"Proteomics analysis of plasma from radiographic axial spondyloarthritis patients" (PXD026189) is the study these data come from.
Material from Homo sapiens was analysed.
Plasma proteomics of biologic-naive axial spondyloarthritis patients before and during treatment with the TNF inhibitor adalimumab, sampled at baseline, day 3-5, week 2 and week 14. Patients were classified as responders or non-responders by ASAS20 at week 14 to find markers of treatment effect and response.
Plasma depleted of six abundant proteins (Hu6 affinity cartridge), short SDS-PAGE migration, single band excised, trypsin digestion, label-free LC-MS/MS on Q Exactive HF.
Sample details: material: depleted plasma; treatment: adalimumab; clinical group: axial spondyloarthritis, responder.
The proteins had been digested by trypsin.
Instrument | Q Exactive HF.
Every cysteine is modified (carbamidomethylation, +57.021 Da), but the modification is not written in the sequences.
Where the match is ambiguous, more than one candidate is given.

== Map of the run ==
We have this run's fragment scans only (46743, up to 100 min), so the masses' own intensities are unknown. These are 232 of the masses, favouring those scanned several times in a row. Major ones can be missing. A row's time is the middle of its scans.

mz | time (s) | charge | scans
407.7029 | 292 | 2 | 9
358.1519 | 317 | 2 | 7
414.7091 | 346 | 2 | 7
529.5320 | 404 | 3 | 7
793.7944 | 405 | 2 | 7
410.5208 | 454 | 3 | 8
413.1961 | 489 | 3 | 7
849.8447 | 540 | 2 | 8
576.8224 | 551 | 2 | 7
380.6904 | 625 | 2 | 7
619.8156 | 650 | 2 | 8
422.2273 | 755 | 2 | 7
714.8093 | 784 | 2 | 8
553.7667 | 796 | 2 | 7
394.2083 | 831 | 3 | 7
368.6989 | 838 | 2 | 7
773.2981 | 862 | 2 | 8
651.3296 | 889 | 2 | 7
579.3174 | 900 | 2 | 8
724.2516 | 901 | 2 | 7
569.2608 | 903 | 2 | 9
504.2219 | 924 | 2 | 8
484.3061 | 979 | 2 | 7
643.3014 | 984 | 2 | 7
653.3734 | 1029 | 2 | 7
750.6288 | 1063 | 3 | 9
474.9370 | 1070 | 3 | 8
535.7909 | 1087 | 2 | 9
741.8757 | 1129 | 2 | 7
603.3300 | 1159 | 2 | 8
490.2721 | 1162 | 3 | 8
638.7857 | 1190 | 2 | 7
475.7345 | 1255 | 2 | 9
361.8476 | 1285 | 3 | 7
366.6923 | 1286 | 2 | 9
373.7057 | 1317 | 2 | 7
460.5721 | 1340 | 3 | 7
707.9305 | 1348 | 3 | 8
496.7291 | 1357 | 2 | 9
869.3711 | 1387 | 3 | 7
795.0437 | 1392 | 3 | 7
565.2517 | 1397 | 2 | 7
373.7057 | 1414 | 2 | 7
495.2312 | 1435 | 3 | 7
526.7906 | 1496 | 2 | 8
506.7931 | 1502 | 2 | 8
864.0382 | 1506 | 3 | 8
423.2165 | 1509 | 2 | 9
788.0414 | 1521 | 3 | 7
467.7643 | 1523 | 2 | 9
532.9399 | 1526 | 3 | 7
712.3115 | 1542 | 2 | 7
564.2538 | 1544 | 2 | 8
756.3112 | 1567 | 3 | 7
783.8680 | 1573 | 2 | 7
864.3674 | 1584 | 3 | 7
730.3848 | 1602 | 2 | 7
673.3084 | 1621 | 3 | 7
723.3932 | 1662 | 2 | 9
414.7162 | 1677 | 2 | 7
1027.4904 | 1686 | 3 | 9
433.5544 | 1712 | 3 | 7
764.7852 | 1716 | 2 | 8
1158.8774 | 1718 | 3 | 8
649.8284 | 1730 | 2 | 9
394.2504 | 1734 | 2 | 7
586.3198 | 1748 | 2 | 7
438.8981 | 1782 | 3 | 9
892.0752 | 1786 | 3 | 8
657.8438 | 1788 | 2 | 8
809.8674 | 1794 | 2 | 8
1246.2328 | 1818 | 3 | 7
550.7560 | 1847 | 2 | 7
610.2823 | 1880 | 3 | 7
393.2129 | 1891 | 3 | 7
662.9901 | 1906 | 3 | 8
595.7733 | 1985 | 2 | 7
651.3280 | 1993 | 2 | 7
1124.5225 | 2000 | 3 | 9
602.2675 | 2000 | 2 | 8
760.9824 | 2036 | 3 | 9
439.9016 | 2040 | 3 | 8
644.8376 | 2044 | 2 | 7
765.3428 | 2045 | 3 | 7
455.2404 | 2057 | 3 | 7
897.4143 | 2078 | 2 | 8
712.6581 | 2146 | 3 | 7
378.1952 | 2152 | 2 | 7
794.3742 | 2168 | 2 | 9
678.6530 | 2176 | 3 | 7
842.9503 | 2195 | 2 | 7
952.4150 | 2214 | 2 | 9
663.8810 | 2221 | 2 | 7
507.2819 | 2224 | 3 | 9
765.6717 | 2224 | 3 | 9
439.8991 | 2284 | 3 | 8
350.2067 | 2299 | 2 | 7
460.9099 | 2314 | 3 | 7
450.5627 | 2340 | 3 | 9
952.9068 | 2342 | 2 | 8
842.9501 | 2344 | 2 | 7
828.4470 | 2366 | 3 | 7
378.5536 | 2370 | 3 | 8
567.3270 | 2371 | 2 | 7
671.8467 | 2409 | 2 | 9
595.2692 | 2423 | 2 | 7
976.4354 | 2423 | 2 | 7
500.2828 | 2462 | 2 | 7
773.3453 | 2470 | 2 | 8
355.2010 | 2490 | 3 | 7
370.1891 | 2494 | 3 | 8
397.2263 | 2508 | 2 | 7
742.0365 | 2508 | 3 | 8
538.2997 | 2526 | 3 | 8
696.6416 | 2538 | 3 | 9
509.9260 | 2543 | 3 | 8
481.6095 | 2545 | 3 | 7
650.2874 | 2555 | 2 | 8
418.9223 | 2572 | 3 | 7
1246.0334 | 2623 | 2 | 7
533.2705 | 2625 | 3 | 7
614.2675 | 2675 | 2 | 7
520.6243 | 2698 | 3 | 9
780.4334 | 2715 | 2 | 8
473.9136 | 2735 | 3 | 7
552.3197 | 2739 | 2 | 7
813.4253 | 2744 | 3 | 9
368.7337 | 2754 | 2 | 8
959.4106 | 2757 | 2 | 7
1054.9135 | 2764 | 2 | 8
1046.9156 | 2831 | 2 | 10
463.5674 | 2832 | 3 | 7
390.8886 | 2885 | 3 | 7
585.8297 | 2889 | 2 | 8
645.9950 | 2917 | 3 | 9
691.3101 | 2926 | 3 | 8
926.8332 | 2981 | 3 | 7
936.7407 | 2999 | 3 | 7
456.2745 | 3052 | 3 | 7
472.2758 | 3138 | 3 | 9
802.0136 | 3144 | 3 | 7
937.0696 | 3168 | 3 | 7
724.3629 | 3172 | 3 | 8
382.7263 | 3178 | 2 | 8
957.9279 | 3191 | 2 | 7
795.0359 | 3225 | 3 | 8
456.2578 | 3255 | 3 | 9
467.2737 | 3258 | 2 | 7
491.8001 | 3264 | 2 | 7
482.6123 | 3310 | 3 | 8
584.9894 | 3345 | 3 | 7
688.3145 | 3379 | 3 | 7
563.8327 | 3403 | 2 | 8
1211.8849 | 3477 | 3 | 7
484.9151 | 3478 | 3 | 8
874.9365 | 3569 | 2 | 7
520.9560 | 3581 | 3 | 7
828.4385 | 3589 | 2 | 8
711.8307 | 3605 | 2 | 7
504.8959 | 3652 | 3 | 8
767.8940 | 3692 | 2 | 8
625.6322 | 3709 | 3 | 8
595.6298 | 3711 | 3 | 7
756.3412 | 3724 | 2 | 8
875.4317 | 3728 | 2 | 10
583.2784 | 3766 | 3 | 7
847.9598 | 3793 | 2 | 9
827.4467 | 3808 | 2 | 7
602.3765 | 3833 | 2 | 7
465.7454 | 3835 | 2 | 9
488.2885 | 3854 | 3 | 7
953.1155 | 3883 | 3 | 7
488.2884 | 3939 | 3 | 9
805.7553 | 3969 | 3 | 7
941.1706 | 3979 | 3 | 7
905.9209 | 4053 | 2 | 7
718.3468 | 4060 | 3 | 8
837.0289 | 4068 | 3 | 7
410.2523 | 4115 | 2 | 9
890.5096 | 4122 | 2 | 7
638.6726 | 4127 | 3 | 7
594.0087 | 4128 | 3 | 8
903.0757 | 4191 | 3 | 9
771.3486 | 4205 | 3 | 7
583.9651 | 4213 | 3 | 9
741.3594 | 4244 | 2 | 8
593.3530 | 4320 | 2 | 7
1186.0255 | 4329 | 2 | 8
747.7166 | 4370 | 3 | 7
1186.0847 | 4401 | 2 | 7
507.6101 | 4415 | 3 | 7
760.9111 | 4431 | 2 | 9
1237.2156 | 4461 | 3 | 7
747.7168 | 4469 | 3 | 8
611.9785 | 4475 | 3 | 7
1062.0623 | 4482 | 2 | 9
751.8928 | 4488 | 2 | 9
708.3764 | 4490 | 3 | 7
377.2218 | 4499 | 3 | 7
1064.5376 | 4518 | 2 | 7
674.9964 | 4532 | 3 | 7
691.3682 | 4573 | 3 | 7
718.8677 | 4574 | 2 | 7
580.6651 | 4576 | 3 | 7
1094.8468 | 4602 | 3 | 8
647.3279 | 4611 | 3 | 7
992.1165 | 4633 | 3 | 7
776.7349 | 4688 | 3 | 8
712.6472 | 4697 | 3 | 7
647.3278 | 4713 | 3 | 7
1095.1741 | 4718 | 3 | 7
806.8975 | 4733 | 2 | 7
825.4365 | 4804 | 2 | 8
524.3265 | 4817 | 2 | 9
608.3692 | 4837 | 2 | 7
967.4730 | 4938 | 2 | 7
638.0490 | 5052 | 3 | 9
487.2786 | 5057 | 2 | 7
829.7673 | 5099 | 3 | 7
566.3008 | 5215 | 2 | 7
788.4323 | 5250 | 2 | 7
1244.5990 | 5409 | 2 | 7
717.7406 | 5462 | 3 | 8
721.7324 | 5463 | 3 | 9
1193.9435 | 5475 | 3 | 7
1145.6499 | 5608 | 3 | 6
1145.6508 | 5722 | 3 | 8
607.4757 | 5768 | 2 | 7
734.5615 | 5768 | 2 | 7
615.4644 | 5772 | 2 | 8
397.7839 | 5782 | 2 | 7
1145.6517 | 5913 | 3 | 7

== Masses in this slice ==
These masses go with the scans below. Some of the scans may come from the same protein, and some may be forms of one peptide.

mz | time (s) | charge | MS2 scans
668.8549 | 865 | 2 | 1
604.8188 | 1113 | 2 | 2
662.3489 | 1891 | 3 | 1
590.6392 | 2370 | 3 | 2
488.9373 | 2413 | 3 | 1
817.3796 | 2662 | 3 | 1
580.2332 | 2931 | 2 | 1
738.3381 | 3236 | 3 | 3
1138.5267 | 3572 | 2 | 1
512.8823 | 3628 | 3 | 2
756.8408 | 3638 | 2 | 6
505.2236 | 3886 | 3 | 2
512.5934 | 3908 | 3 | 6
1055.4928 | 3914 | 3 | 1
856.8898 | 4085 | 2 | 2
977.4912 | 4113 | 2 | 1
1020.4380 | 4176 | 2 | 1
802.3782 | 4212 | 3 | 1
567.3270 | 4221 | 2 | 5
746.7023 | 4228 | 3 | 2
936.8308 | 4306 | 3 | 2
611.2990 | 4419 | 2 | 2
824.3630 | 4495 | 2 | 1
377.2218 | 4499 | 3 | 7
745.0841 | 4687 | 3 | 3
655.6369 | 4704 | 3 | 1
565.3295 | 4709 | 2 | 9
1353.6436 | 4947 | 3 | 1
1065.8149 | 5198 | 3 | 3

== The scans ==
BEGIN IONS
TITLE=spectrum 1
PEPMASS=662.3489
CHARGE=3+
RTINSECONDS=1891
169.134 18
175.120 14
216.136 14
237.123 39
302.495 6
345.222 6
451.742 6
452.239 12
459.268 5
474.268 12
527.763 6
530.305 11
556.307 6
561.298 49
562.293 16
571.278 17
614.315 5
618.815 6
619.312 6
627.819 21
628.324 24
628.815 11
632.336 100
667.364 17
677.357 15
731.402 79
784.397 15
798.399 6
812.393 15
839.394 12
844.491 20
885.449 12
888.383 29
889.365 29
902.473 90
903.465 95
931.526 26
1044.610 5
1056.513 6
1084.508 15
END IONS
First choice: SKSKDHEELSLVASEAVR (confidence 0.99)
Marked peaks: y1 = 175.120 | b2 = 216.136 | y3 = 345.222 | y4 = 474.268 | b9++ = 527.763 | y5 = 561.298 | b10++ = 571.278 | y6-H2O = 614.315 | b11-H2O++ = 618.815 | b11-NH3++ = 619.312 | b11++ = 627.819 | b11++ M+1 = 628.324 | y6 = 632.336 | b12++ = 677.357 | y7 = 731.402 | a7 = 784.397 | b7 = 812.393 | y8 = 844.491 | y16++ = 885.449 | y9 = 931.526 | y10 = 1044.610

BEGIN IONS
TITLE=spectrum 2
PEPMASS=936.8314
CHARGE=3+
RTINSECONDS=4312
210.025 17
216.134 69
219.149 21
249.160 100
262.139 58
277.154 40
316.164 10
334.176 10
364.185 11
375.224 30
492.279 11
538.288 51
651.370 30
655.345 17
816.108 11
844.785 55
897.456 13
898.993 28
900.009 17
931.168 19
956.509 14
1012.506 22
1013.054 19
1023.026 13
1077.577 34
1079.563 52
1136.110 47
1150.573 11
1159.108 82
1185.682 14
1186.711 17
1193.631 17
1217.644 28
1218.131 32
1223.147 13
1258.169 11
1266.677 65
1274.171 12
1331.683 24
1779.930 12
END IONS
First choice: unassigned

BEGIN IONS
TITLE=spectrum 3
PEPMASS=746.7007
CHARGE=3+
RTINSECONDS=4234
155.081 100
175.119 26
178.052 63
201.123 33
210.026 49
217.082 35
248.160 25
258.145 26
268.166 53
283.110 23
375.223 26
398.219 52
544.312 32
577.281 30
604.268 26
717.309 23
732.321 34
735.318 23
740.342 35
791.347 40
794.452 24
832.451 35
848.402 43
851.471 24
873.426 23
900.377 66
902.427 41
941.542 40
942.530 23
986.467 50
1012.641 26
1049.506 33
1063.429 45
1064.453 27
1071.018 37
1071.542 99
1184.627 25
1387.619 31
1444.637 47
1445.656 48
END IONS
First choice: PGLYLIHGPNLYCYSDVEK (confidence 0.99)
Marked peaks: b2 = 155.081 | y2-H2O = 258.145 | b3 = 268.166 | y3 = 375.223 | b5 = 544.312 | y5 = 577.281 | y6 = 740.342 | y13++ = 791.347 | b7 = 794.452 | b8 = 851.471 | y7 = 900.377 | y8 = 1063.429 | y18++ = 1071.018 | y11 = 1387.619 | y12 = 1444.637

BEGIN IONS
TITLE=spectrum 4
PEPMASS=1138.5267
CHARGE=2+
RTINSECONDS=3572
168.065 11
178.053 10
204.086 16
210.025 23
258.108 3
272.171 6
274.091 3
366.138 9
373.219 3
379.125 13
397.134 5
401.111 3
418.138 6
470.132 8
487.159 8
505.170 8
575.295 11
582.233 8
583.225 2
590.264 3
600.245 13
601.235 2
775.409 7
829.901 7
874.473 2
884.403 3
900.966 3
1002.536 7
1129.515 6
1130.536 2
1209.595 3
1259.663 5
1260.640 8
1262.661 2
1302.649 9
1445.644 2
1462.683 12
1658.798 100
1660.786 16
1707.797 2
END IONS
First choice: QECSIPVCGQDQVTVAMTPR (confidence 0.99)
Marked peaks: b2 = 258.108 | y2 = 272.171 | y3 = 373.219 | b3-NH3 = 401.111 | b3 = 418.138 | b4-H2O = 487.159 | b4 = 505.170 | y5 = 575.295 | b5-H2O = 600.245 | b5-NH3 = 601.235 | y7 = 775.409 | y15++ = 829.901 | y8 = 874.473 | y9 = 1002.536 | precursor-H2O++ = 1129.515 | y12 = 1302.649 | y13-NH3 = 1445.644 | y13 = 1462.683 | y15 = 1658.798

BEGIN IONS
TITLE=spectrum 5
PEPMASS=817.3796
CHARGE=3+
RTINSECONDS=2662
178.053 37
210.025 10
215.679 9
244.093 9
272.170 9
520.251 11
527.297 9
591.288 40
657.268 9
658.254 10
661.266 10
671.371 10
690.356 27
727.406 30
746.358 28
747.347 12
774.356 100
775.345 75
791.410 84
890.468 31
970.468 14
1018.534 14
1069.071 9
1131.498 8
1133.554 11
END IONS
First choice: RQECSIPVCGQ(+0.98)DQVTVAM(+15.99)TPR isolated at M+1 (confidence 0.90)
Marked peaks: internal DQ = 244.093 | y2 = 272.170 | y4 = 520.251 | y5 = 591.288 | b5 = 661.266 | y6 = 690.356 | y7-CH4SO = 727.406 | a6 = 746.358 | b6 = 774.356 | y7 = 791.410 | y8 = 890.468 | b8 = 970.468 | y9 = 1018.534 | y10 = 1133.554

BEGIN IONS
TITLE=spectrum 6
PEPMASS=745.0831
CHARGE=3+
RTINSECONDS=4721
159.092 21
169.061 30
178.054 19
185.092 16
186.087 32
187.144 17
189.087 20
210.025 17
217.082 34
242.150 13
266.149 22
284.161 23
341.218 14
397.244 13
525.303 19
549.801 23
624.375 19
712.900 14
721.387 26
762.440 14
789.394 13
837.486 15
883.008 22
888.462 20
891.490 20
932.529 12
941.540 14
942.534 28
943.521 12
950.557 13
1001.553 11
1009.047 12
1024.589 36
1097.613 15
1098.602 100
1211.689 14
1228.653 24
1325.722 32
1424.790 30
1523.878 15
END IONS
First choice: no reliable match

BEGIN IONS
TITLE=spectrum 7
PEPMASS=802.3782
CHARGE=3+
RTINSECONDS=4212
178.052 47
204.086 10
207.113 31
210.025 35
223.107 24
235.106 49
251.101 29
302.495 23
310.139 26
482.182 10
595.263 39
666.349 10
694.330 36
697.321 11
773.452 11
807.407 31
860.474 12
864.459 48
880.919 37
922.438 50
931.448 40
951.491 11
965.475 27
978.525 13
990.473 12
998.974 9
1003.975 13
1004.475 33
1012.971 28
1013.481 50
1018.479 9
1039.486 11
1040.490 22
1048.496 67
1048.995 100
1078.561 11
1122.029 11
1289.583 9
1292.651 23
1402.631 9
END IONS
First choice: CSPHLVLSALTSDNHGATYAFSG (confidence 0.99)
Marked peaks: internal YA-CO = 207.113 | internal YA = 235.106 | y3 = 310.139 | b4 = 482.182 | b5 = 595.263 | b6 = 694.330 | b7 = 807.407 | b17++ = 880.919 | b18-H2O++ = 922.438 | b18++ = 931.448 | b9 = 965.475 | b19-H2O++ = 1003.975 | b19-NH3++ = 1004.475 | b19++ = 1012.971 | b19++ M+1 = 1013.481 | b20-H2O++ = 1039.486 | b20++ = 1048.496 | b20++ M+1 = 1048.995 | b10 = 1078.561 | b21++ = 1122.029

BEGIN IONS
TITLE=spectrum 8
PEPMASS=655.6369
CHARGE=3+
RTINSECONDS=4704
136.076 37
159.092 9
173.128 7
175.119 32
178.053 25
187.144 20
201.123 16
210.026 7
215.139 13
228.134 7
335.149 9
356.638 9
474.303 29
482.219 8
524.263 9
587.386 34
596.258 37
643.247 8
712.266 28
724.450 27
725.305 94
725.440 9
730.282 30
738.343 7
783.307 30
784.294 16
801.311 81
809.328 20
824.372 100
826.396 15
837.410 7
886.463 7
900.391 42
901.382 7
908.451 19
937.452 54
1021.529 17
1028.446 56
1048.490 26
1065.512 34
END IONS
First choice: HQ(+0.98)DFNSAVQLVENFCR (confidence 0.60); or HQDFN(+0.98)SAVQLVENFCR (confidence 0.35)
Positional isomers that this scan does not fully resolve.
Marked peaks (best match): y1 = 175.119 | internal VQ = 228.134 | y2 = 335.149 | b6-H2O++ = 356.638 | y3 = 482.219 | y8-H2O++ = 524.263 | y4 = 596.258 | b5 = 643.247 | b6-H2O = 712.266 | y5 = 725.305 | b6 = 730.282 | b7-H2O = 783.307 | b7-NH3 = 784.294 | b7 = 801.311 | y6 = 824.372 | b8 = 900.391 | y7 = 937.452 | b9 = 1028.446 | y8-NH3 = 1048.490 | y8 = 1065.512

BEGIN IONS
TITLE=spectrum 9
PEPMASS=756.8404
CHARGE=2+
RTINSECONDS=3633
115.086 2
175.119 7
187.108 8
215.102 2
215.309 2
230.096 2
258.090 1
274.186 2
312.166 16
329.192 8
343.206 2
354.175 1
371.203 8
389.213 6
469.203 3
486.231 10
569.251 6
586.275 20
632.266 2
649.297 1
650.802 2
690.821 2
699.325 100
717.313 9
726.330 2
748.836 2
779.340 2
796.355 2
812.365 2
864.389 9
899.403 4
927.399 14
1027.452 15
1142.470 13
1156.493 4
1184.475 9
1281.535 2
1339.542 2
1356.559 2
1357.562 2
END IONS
First choice: DVRDYFMPCPGR (confidence 0.99)
Marked peaks: y1 = 175.119 | a2 = 187.108 | b2 = 215.102 | internal PC-CO = 230.096 | internal PC = 258.090 | y3-NH3 = 312.166 | y3 = 329.192 | a3 = 343.206 | b3-NH3 = 354.175 | b3 = 371.203 | b4-NH3 = 469.203 | b4 = 486.231 | y5-NH3 = 569.251 | y5 = 586.275 | b5-NH3 = 632.266 | b5 = 649.297 | y11-NH3++ = 690.821 | y11++ = 699.325 | y6 = 717.313 | b6-NH3 = 779.340 | b6 = 796.355 | y7 = 864.389 | a7 = 899.403 | b7 = 927.399 | y8 = 1027.452 | y9 = 1142.470 | a9 = 1156.493 | b9 = 1184.475 | b10 = 1281.535

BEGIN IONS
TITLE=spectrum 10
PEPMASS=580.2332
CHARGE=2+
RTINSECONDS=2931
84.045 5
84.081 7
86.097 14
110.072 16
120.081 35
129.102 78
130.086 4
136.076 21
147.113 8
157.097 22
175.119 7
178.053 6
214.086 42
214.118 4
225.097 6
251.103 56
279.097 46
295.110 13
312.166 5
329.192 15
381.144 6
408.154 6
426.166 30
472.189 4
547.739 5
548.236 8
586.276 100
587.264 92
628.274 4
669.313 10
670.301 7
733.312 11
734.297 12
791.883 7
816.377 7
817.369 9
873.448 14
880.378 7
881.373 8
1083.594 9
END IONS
First choice: unknown

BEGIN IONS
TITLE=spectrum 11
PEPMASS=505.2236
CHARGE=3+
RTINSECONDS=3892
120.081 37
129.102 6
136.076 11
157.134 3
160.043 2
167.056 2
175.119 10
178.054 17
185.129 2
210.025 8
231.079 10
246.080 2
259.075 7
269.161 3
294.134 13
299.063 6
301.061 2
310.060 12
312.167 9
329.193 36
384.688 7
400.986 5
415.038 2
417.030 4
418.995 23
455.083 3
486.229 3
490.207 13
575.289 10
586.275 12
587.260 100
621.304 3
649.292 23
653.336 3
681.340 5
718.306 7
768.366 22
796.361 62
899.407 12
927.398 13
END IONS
First choice: no reliable match

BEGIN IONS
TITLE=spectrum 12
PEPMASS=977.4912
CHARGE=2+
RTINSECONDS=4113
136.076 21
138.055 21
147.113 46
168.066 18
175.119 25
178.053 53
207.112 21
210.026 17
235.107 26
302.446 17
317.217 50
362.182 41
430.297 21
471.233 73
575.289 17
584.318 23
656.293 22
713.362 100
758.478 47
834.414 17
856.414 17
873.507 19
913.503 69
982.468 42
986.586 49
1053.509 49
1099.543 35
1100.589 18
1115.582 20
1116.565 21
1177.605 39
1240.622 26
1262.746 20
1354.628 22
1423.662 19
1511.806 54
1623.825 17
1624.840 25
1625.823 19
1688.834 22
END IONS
First choice: unknown

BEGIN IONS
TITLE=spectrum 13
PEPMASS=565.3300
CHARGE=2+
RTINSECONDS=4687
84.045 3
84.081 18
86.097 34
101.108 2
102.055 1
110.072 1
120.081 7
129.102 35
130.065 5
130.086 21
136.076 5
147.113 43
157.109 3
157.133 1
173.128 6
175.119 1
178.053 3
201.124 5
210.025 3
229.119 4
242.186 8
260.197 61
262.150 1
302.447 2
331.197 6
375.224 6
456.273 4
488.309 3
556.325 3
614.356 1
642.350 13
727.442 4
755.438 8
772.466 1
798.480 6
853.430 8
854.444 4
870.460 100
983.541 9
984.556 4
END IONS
First choice: RLWWLDLK (confidence 0.99)
Marked peaks: immonium K-NH3 = 84.081 | immonium L/I = 86.097 | immonium K = 101.108 | y1-H2O = 129.102 | y1-NH3 = 130.086 | y1 = 147.113 | internal LD-CO = 201.124 | internal LD = 229.119 | y2-H2O = 242.186 | y2 = 260.197 | y3 = 375.224 | b3 = 456.273 | y4 = 488.309 | precursor-H2O++ = 556.325 | a4 = 614.356 | b4 = 642.350 | a5 = 727.442 | b5 = 755.438 | b6-NH3 = 853.430 | b6 = 870.460 | b7 = 983.541

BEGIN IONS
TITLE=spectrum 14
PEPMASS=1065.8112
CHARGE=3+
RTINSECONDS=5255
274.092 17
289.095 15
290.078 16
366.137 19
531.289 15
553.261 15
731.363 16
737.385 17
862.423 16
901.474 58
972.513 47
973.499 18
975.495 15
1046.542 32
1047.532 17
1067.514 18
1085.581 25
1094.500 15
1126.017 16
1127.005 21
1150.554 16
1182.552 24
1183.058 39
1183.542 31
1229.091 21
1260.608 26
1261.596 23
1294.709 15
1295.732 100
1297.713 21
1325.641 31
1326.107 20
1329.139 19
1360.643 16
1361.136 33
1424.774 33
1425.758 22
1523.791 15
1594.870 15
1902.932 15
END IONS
First choice: no confident match

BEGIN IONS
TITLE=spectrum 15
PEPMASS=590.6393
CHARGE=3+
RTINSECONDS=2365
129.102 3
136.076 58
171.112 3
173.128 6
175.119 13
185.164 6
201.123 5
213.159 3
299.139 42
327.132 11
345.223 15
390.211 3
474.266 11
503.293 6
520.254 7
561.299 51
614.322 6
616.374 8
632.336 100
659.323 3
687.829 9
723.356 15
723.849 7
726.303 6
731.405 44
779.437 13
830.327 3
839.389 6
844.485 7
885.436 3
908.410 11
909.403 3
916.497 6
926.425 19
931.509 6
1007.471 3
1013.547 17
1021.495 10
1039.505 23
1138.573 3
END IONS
Relative to scan 1, the neutral mass is about 215.13 Da lighter. Shared peaks include scan 1's y1, y3, y4, y5, y6, y7 and y8. Moved by the same mass, divided by the ion's charge: scan 1's b11++ to 520.254 (b9++ here).
First choice: SKDHEELSLVASEAVR (confidence 0.99)
Marked peaks: internal VA = 171.112 | internal LS-CO = 173.128 | y1 = 175.119 | internal LV-CO = 185.164 | internal LS = 201.123 | internal LV = 213.159 | y3 = 345.223 | y4 = 474.266 | b9++ = 520.254 | y5 = 561.299 | y6-H2O = 614.322 | y6 = 632.336 | b6 = 726.303 | y7 = 731.405 | b7 = 839.389 | y8 = 844.485 | b8-H2O = 908.410 | b8-NH3 = 909.403 | b8 = 926.425 | b9-H2O = 1021.495 | b9 = 1039.505 | b10 = 1138.573
Probable second peptide in the scan: YYAGGCSPHYILNTR, 3+, precursor 591.28. Ions: b2 = 327.132 | y3 = 390.211 | y4 = 503.293 | y5 = 616.374 | y6 = 779.437 | y7 = 916.497 | y8 = 1013.547

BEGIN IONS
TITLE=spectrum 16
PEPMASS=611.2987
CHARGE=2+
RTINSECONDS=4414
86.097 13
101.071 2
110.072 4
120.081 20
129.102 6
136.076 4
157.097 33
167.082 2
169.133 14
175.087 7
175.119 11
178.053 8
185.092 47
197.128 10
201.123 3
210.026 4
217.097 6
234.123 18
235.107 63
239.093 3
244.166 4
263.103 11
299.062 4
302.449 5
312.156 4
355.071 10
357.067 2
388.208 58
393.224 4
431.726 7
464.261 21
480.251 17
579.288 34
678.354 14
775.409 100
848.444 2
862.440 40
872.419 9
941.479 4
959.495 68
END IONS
First choice: N(+0.98)FPSPVDAAFR (confidence 0.95)
Marked peaks: immonium F = 120.081 | internal PS-CO = 157.097 | internal PS-H2O = 167.082 | internal PV-CO = 169.133 | y1 = 175.119 | internal PS = 185.092 | internal PV = 197.128 | a2 = 235.107 | b2 = 263.103 | internal PVD = 312.156 | y7++ = 388.208 | y3 = 393.224 | y8++ = 431.726 | y4 = 464.261 | y9++ = 480.251 | y5 = 579.288 | y6 = 678.354 | y7 = 775.409 | y8 = 862.440 | y9-H2O = 941.479 | y9 = 959.495

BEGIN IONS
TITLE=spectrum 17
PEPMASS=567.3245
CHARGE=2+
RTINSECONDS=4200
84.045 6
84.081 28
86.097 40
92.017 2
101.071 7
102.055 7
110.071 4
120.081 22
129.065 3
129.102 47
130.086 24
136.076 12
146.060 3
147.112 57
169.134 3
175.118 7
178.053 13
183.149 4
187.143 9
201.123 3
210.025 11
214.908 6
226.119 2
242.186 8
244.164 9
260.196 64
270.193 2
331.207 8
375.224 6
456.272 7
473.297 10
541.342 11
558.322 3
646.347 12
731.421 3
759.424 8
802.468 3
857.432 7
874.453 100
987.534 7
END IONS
Against scan 13, this peptide measures about 3.99 Da heavier. Recurring here: that scan's b3, y1, y2 and y3. Moved by the same mass: scan 13's b4 to 646.347, b5 to 759.424, b6 to 874.453, b7 to 987.534.
First choice: RLWW(+3.99)LDLK (confidence 0.85); or other (confidence 0.15)
Marked peaks: immonium K-NH3 = 84.081 | immonium L/I = 86.097 | y1-H2O = 129.102 | y1-NH3 = 130.086 | y1 = 147.112 | y2-H2O = 242.186 | y2 = 260.196 | b2 = 270.193 | y3 = 375.224 | b3 = 456.272 | precursor-H2O++ = 558.322 | b4 = 646.347 | b5 = 759.424 | b6-NH3 = 857.432 | b6 = 874.453 | b7 = 987.534

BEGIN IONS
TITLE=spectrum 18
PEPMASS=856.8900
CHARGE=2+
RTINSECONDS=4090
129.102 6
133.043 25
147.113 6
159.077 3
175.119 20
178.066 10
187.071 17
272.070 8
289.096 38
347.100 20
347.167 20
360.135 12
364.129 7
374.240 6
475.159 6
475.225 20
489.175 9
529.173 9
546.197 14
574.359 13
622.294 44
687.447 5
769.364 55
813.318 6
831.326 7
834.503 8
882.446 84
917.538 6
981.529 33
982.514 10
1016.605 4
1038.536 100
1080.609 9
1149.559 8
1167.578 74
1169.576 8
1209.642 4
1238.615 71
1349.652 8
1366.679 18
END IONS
First choice: GECQAEGVLFFQGDR (confidence 0.99)
Marked peaks: immonium C(cam) = 133.043 | a2 = 159.077 | y1 = 175.119 | b2 = 187.071 | internal CQ = 289.096 | b3 = 347.100 | y3 = 347.167 | internal CQA = 360.135 | b4 = 475.159 | y4 = 475.225 | internal ECQA = 489.175 | b5-NH3 = 529.173 | b5 = 546.197 | y5 = 622.294 | y6 = 769.364 | b8-H2O = 813.318 | b8 = 831.326 | y7 = 882.446 | y9 = 1038.536 | y10-H2O = 1149.559 | y10 = 1167.578 | y11 = 1238.615 | y12-NH3 = 1349.652 | y12 = 1366.679

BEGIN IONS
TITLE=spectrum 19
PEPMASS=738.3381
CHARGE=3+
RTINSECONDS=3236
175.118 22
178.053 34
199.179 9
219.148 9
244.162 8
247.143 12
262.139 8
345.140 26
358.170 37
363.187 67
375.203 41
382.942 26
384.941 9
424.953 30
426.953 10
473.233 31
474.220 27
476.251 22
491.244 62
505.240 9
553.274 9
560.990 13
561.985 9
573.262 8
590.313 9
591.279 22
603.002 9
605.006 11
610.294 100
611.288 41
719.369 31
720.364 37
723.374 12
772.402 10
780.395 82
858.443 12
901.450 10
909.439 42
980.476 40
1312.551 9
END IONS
First choice: no peptide assigned

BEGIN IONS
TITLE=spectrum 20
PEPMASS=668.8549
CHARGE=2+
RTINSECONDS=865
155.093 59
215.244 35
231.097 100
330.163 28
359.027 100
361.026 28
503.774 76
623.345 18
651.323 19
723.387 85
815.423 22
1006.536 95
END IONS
First choice: no peptide assigned

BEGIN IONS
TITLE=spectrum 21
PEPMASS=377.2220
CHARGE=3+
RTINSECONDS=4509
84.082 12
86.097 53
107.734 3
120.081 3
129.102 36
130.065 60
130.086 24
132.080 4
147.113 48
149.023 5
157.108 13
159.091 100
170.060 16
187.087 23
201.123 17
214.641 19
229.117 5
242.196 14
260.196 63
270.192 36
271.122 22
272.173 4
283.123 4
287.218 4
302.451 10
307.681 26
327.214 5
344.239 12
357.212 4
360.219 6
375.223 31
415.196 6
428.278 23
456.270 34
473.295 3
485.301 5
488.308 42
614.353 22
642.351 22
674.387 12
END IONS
The same neutral mass as scan 13, in a different charge state, but 3 min earlier. Recurring here: that scan's b3, b4, y1, y2, y3 and y4.
First choice: RLWWLDLK (confidence 0.99)
Marked peaks: immonium K-NH3 = 84.082 | immonium L/I = 86.097 | y1-H2O = 129.102 | y1-NH3 = 130.086 | y1 = 147.113 | immonium W = 159.091 | internal LD-CO = 201.123 | internal LD = 229.117 | a2 = 242.196 | y2 = 260.196 | b2 = 270.192 | y3-H2O = 357.212 | y3 = 375.223 | internal WLD = 415.196 | a3 = 428.278 | b3 = 456.270 | y4 = 488.308 | a4 = 614.353 | b4 = 642.351 | y5 = 674.387

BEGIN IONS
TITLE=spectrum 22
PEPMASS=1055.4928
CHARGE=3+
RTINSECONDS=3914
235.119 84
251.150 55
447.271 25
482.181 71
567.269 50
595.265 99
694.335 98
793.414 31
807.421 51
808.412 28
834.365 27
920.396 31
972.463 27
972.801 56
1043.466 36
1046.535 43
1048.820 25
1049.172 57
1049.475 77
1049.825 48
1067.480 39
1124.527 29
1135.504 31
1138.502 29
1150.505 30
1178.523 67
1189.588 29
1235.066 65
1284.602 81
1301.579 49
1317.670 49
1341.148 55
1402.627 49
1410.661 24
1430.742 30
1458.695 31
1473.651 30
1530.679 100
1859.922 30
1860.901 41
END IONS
First choice: CSPHLVLSALTSDNHGATYAFSGTHYW(+15.99)R (confidence 0.15); or CSPHLVLSALTSDNH(+15.99)GATYAFSGTHYWR (confidence 0.15); or other (confidence 0.70)
Positional isomers that this scan does not fully resolve.
Marked peaks (best match): internal PHLV = 447.271 | b4 = 482.181 | a5 = 567.269 | b5 = 595.265 | b6 = 694.335 | b7 = 807.421 | precursor-H2O+++ = 1049.475 | precursor-NH3+++ = 1049.825 | y25++ = 1410.661

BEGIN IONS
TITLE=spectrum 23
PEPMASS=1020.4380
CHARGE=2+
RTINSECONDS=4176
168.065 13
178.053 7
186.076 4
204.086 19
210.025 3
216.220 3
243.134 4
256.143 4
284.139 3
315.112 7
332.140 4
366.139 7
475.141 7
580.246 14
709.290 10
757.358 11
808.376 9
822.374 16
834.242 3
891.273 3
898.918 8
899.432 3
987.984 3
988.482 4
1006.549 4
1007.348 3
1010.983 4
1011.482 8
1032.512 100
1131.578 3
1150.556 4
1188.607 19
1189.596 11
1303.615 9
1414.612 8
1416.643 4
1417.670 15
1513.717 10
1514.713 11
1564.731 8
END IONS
First choice: CGPCFNN(+0.98)GVPILEGTSCR isolated at M+1 (confidence 0.90)
Marked peaks: internal LE = 243.134 | b3 = 315.112 | b4 = 475.141 | y5 = 580.246 | y6 = 709.290 | y7 = 822.374 | b7-NH3 = 834.242 | b8-NH3 = 891.273 | y9 = 1032.512 | y10 = 1131.578 | y11 = 1188.607 | y12 = 1303.615 | y13 = 1417.670 | y14 = 1564.731

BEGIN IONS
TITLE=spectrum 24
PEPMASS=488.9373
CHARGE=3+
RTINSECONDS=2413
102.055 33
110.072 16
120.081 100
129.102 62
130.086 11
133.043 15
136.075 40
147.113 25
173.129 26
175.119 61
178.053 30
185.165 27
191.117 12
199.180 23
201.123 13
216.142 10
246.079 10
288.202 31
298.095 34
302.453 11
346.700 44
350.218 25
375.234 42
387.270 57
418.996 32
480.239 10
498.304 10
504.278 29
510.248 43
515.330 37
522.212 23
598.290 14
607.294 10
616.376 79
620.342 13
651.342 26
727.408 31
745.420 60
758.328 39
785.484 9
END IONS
First choice: LVHCPIETQVLR (confidence 0.99)
Marked peaks: immonium E = 102.055 | immonium H = 110.072 | immonium C(cam) = 133.043 | y1 = 175.119 | a2 = 185.165 | y2 = 288.202 | b3 = 350.218 | y3 = 387.270 | y4-NH3 = 498.304 | b4 = 510.248 | y4 = 515.330 | y5 = 616.376 | y6-H2O = 727.408 | y6 = 745.420

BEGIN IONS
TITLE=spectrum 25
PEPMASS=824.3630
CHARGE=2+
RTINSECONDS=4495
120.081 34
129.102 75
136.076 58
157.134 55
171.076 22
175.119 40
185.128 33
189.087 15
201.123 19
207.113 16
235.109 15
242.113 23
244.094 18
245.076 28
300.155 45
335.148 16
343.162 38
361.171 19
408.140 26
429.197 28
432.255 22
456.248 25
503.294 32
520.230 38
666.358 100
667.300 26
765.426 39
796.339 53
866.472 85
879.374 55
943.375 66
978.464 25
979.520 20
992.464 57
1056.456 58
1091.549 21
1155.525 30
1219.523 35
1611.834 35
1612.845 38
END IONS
First choice: ALDQ(+0.98)YLM(+15.99)EFNACR (confidence 0.98)
Marked peaks: immonium F = 120.081 | immonium Y = 136.076 | a2 = 157.134 | y1 = 175.119 | b2 = 185.128 | b3 = 300.155 | y2 = 335.148 | internal DQ(+0.98)Y = 408.140 | b4 = 429.197 | y4 = 520.230 | y5 = 667.300 | y6 = 796.339 | y7-CH4SO = 879.374 | y7 = 943.375 | y8-CH4SO = 992.464 | y8 = 1056.456 | y9-CH4SO = 1155.525 | y9 = 1219.523

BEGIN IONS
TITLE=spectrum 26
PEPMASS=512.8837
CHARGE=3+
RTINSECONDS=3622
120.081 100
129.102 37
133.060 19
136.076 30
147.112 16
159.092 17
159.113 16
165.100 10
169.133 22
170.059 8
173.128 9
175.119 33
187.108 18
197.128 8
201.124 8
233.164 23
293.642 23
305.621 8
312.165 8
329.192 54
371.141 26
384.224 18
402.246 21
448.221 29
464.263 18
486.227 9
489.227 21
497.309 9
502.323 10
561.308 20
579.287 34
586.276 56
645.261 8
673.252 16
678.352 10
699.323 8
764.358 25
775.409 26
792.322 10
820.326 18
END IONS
Compared with scan 9, the neutral mass is about 23.96 Da heavier. Shared peaks include scan 9's y1, y3, y5 and y11++. Moved by the same mass: scan 9's b5 to 673.252, b6 to 820.326.
First choice: DVRDYFMPCPGR + an aluminium ion in place of three protons (+23.958 Da) (site open) (confidence 0.90)
Marked peaks: immonium F = 120.081 | immonium Y = 136.076 | y3++ = 165.100 | y1 = 175.119 | y5++ = 293.642 | y3-NH3 = 312.165 | y3 = 329.192 | y4 = 489.227 | y5 = 586.276 | a5 = 645.261 | b5 = 673.252 | y11++ = 699.323 | a6 = 792.322 | b6 = 820.326

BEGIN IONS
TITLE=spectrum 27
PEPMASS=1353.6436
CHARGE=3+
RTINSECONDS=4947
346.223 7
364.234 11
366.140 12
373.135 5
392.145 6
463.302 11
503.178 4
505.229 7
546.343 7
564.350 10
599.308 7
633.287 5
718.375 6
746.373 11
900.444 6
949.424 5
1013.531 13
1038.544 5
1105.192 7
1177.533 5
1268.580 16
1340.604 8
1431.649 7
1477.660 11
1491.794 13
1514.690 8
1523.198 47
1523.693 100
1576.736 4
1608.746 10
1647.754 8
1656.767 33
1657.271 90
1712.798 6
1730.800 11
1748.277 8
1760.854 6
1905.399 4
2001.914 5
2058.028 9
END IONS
First choice: unidentified

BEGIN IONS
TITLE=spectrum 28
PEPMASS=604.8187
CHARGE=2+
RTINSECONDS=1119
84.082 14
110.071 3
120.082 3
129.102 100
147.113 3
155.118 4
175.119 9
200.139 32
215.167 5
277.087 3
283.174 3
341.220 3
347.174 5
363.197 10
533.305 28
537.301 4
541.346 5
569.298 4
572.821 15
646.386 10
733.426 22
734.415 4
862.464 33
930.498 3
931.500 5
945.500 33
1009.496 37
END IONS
First choice: AKM(+15.99)ESLGITSR (confidence 0.99)
Marked peaks: immonium K-NH3 = 84.082 | y1 = 175.119 | b2 = 200.139 | internal M(+15.99)E = 277.087 | b3-CH4SO = 283.174 | b3 = 347.174 | y3 = 363.197 | y5 = 533.305 | y10-CH4SO++ = 537.301 | y10++ = 569.298 | precursor-CH4SO++ = 572.821 | y6 = 646.386 | y7 = 733.426 | y8 = 862.464 | y9-CH4SO = 945.500 | y9 = 1009.496

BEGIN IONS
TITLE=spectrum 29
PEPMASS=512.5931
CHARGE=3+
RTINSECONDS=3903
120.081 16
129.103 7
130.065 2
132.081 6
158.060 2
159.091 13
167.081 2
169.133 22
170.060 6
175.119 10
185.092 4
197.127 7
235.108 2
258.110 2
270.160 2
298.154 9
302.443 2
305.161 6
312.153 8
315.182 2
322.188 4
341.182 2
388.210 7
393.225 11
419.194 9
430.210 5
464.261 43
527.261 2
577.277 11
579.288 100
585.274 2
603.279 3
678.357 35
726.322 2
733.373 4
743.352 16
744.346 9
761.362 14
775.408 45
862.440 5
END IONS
Compared with scan 16, the neutral mass is about 314.17 Da heavier. Recurring here: scan 16's y1, y3, y4, y5, y6, y7, y7++ and y8. Moved by the same mass: scan 16's b2 to 577.277 (b4 here).
First choice: WKN(+0.98)FPSPVDAAFR (confidence 0.99)
Marked peaks: immonium F = 120.081 | immonium W = 159.091 | internal PS-H2O = 167.081 | internal PV-CO = 169.133 | y1 = 175.119 | internal PS = 185.092 | internal PV = 197.127 | internal DAA = 258.110 | b2-NH3 = 298.154 | y2-NH3 = 305.161 | internal PVD = 312.153 | b2 = 315.182 | y2 = 322.188 | y7++ = 388.210 | y3 = 393.225 | b3 = 430.210 | y4 = 464.261 | b4 = 577.277 | y5 = 579.288 | y6 = 678.357 | b6-H2O = 743.352 | b6 = 761.362 | y7 = 775.408 | y8 = 862.440

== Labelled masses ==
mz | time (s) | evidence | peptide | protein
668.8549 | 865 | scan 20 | unlabelled | -
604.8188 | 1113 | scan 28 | AKM(+15.99)ESLGITSR | C8A
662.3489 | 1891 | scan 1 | SKSKDHEELSLVASEAVR | CPB2
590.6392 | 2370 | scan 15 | SKDHEELSLVASEAVR | CPB2
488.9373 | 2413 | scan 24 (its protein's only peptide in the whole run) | LVHCPIETQVLR | RARRES2 (rests on one peptide)
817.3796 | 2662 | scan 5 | RQECSIPVCGQ(+0.98)DQVTVAM(+15.99)TPR isolated at M+1 | F2
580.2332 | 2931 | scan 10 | unlabelled | -
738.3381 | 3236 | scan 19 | unlabelled | -
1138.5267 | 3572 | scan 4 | QECSIPVCGQDQVTVAMTPR | F2
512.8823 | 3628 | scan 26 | DVRDYFMPCPGR + an aluminium ion in place of three protons (+23.958 Da) (site open) | HPX
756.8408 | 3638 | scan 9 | DVRDYFMPCPGR | HPX
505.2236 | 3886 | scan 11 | unlabelled | -
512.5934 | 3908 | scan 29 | WKN(+0.98)FPSPVDAAFR | HPX
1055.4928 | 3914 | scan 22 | CSPHLVLSALTSDNHGATYAFSGTHYW(+15.99)R (only a guess) | HPX, if the peptide is right
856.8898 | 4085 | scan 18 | GECQAEGVLFFQGDR | HPX
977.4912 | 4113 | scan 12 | unlabelled | -
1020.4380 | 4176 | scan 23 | CGPCFNN(+0.98)GVPILEGTSCR isolated at M+1 | C8A
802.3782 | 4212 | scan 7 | CSPHLVLSALTSDNHGATYAFSG | HPX
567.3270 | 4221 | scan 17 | RLWW(+3.99)LDLK | HPX
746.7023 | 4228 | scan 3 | PGLYLIHGPNLYCYSDVEK | HPX
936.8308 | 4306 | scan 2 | unlabelled | -
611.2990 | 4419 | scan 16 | N(+0.98)FPSPVDAAFR | HPX
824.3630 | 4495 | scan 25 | ALDQ(+0.98)YLM(+15.99)EFNACR | C8A
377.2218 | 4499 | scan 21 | RLWWLDLK | HPX
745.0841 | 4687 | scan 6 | unlabelled | -
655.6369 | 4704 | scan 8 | HQ(+0.98)DFNSAVQLVENFCR (site uncertain) | F2
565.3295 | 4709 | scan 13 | RLWWLDLK | HPX
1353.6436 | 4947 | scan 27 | unlabelled | -
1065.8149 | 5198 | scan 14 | unlabelled | -

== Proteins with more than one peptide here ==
- Scans 1 and 15: 2 peptides of Carboxypeptidase B2 (CPB2, Q96IY4). These scans cover residues 325-342 of its 423 residues.
- Scans 3, 7, 9, 13, 16, 17, 18, 21, 26 and 29: 7 peptides of Hemopexin (HPX, P02790). These scans cover residues 90-102, 152-166, 223-234, 257-279, 379-386 and 423-441 of its 462 residues. Scan 22 may belong here too.
- Scans 4, 5 and 8: 3 peptides of Prothrombin (F2, P00734). These scans cover residues 178-198 and 248-263 of its 622 residues.
- Scans 23, 25 and 28: 3 peptides of Complement component C8 alpha chain (C8A, P07357). These scans cover residues 360-370 and 486-516 of its 584 residues.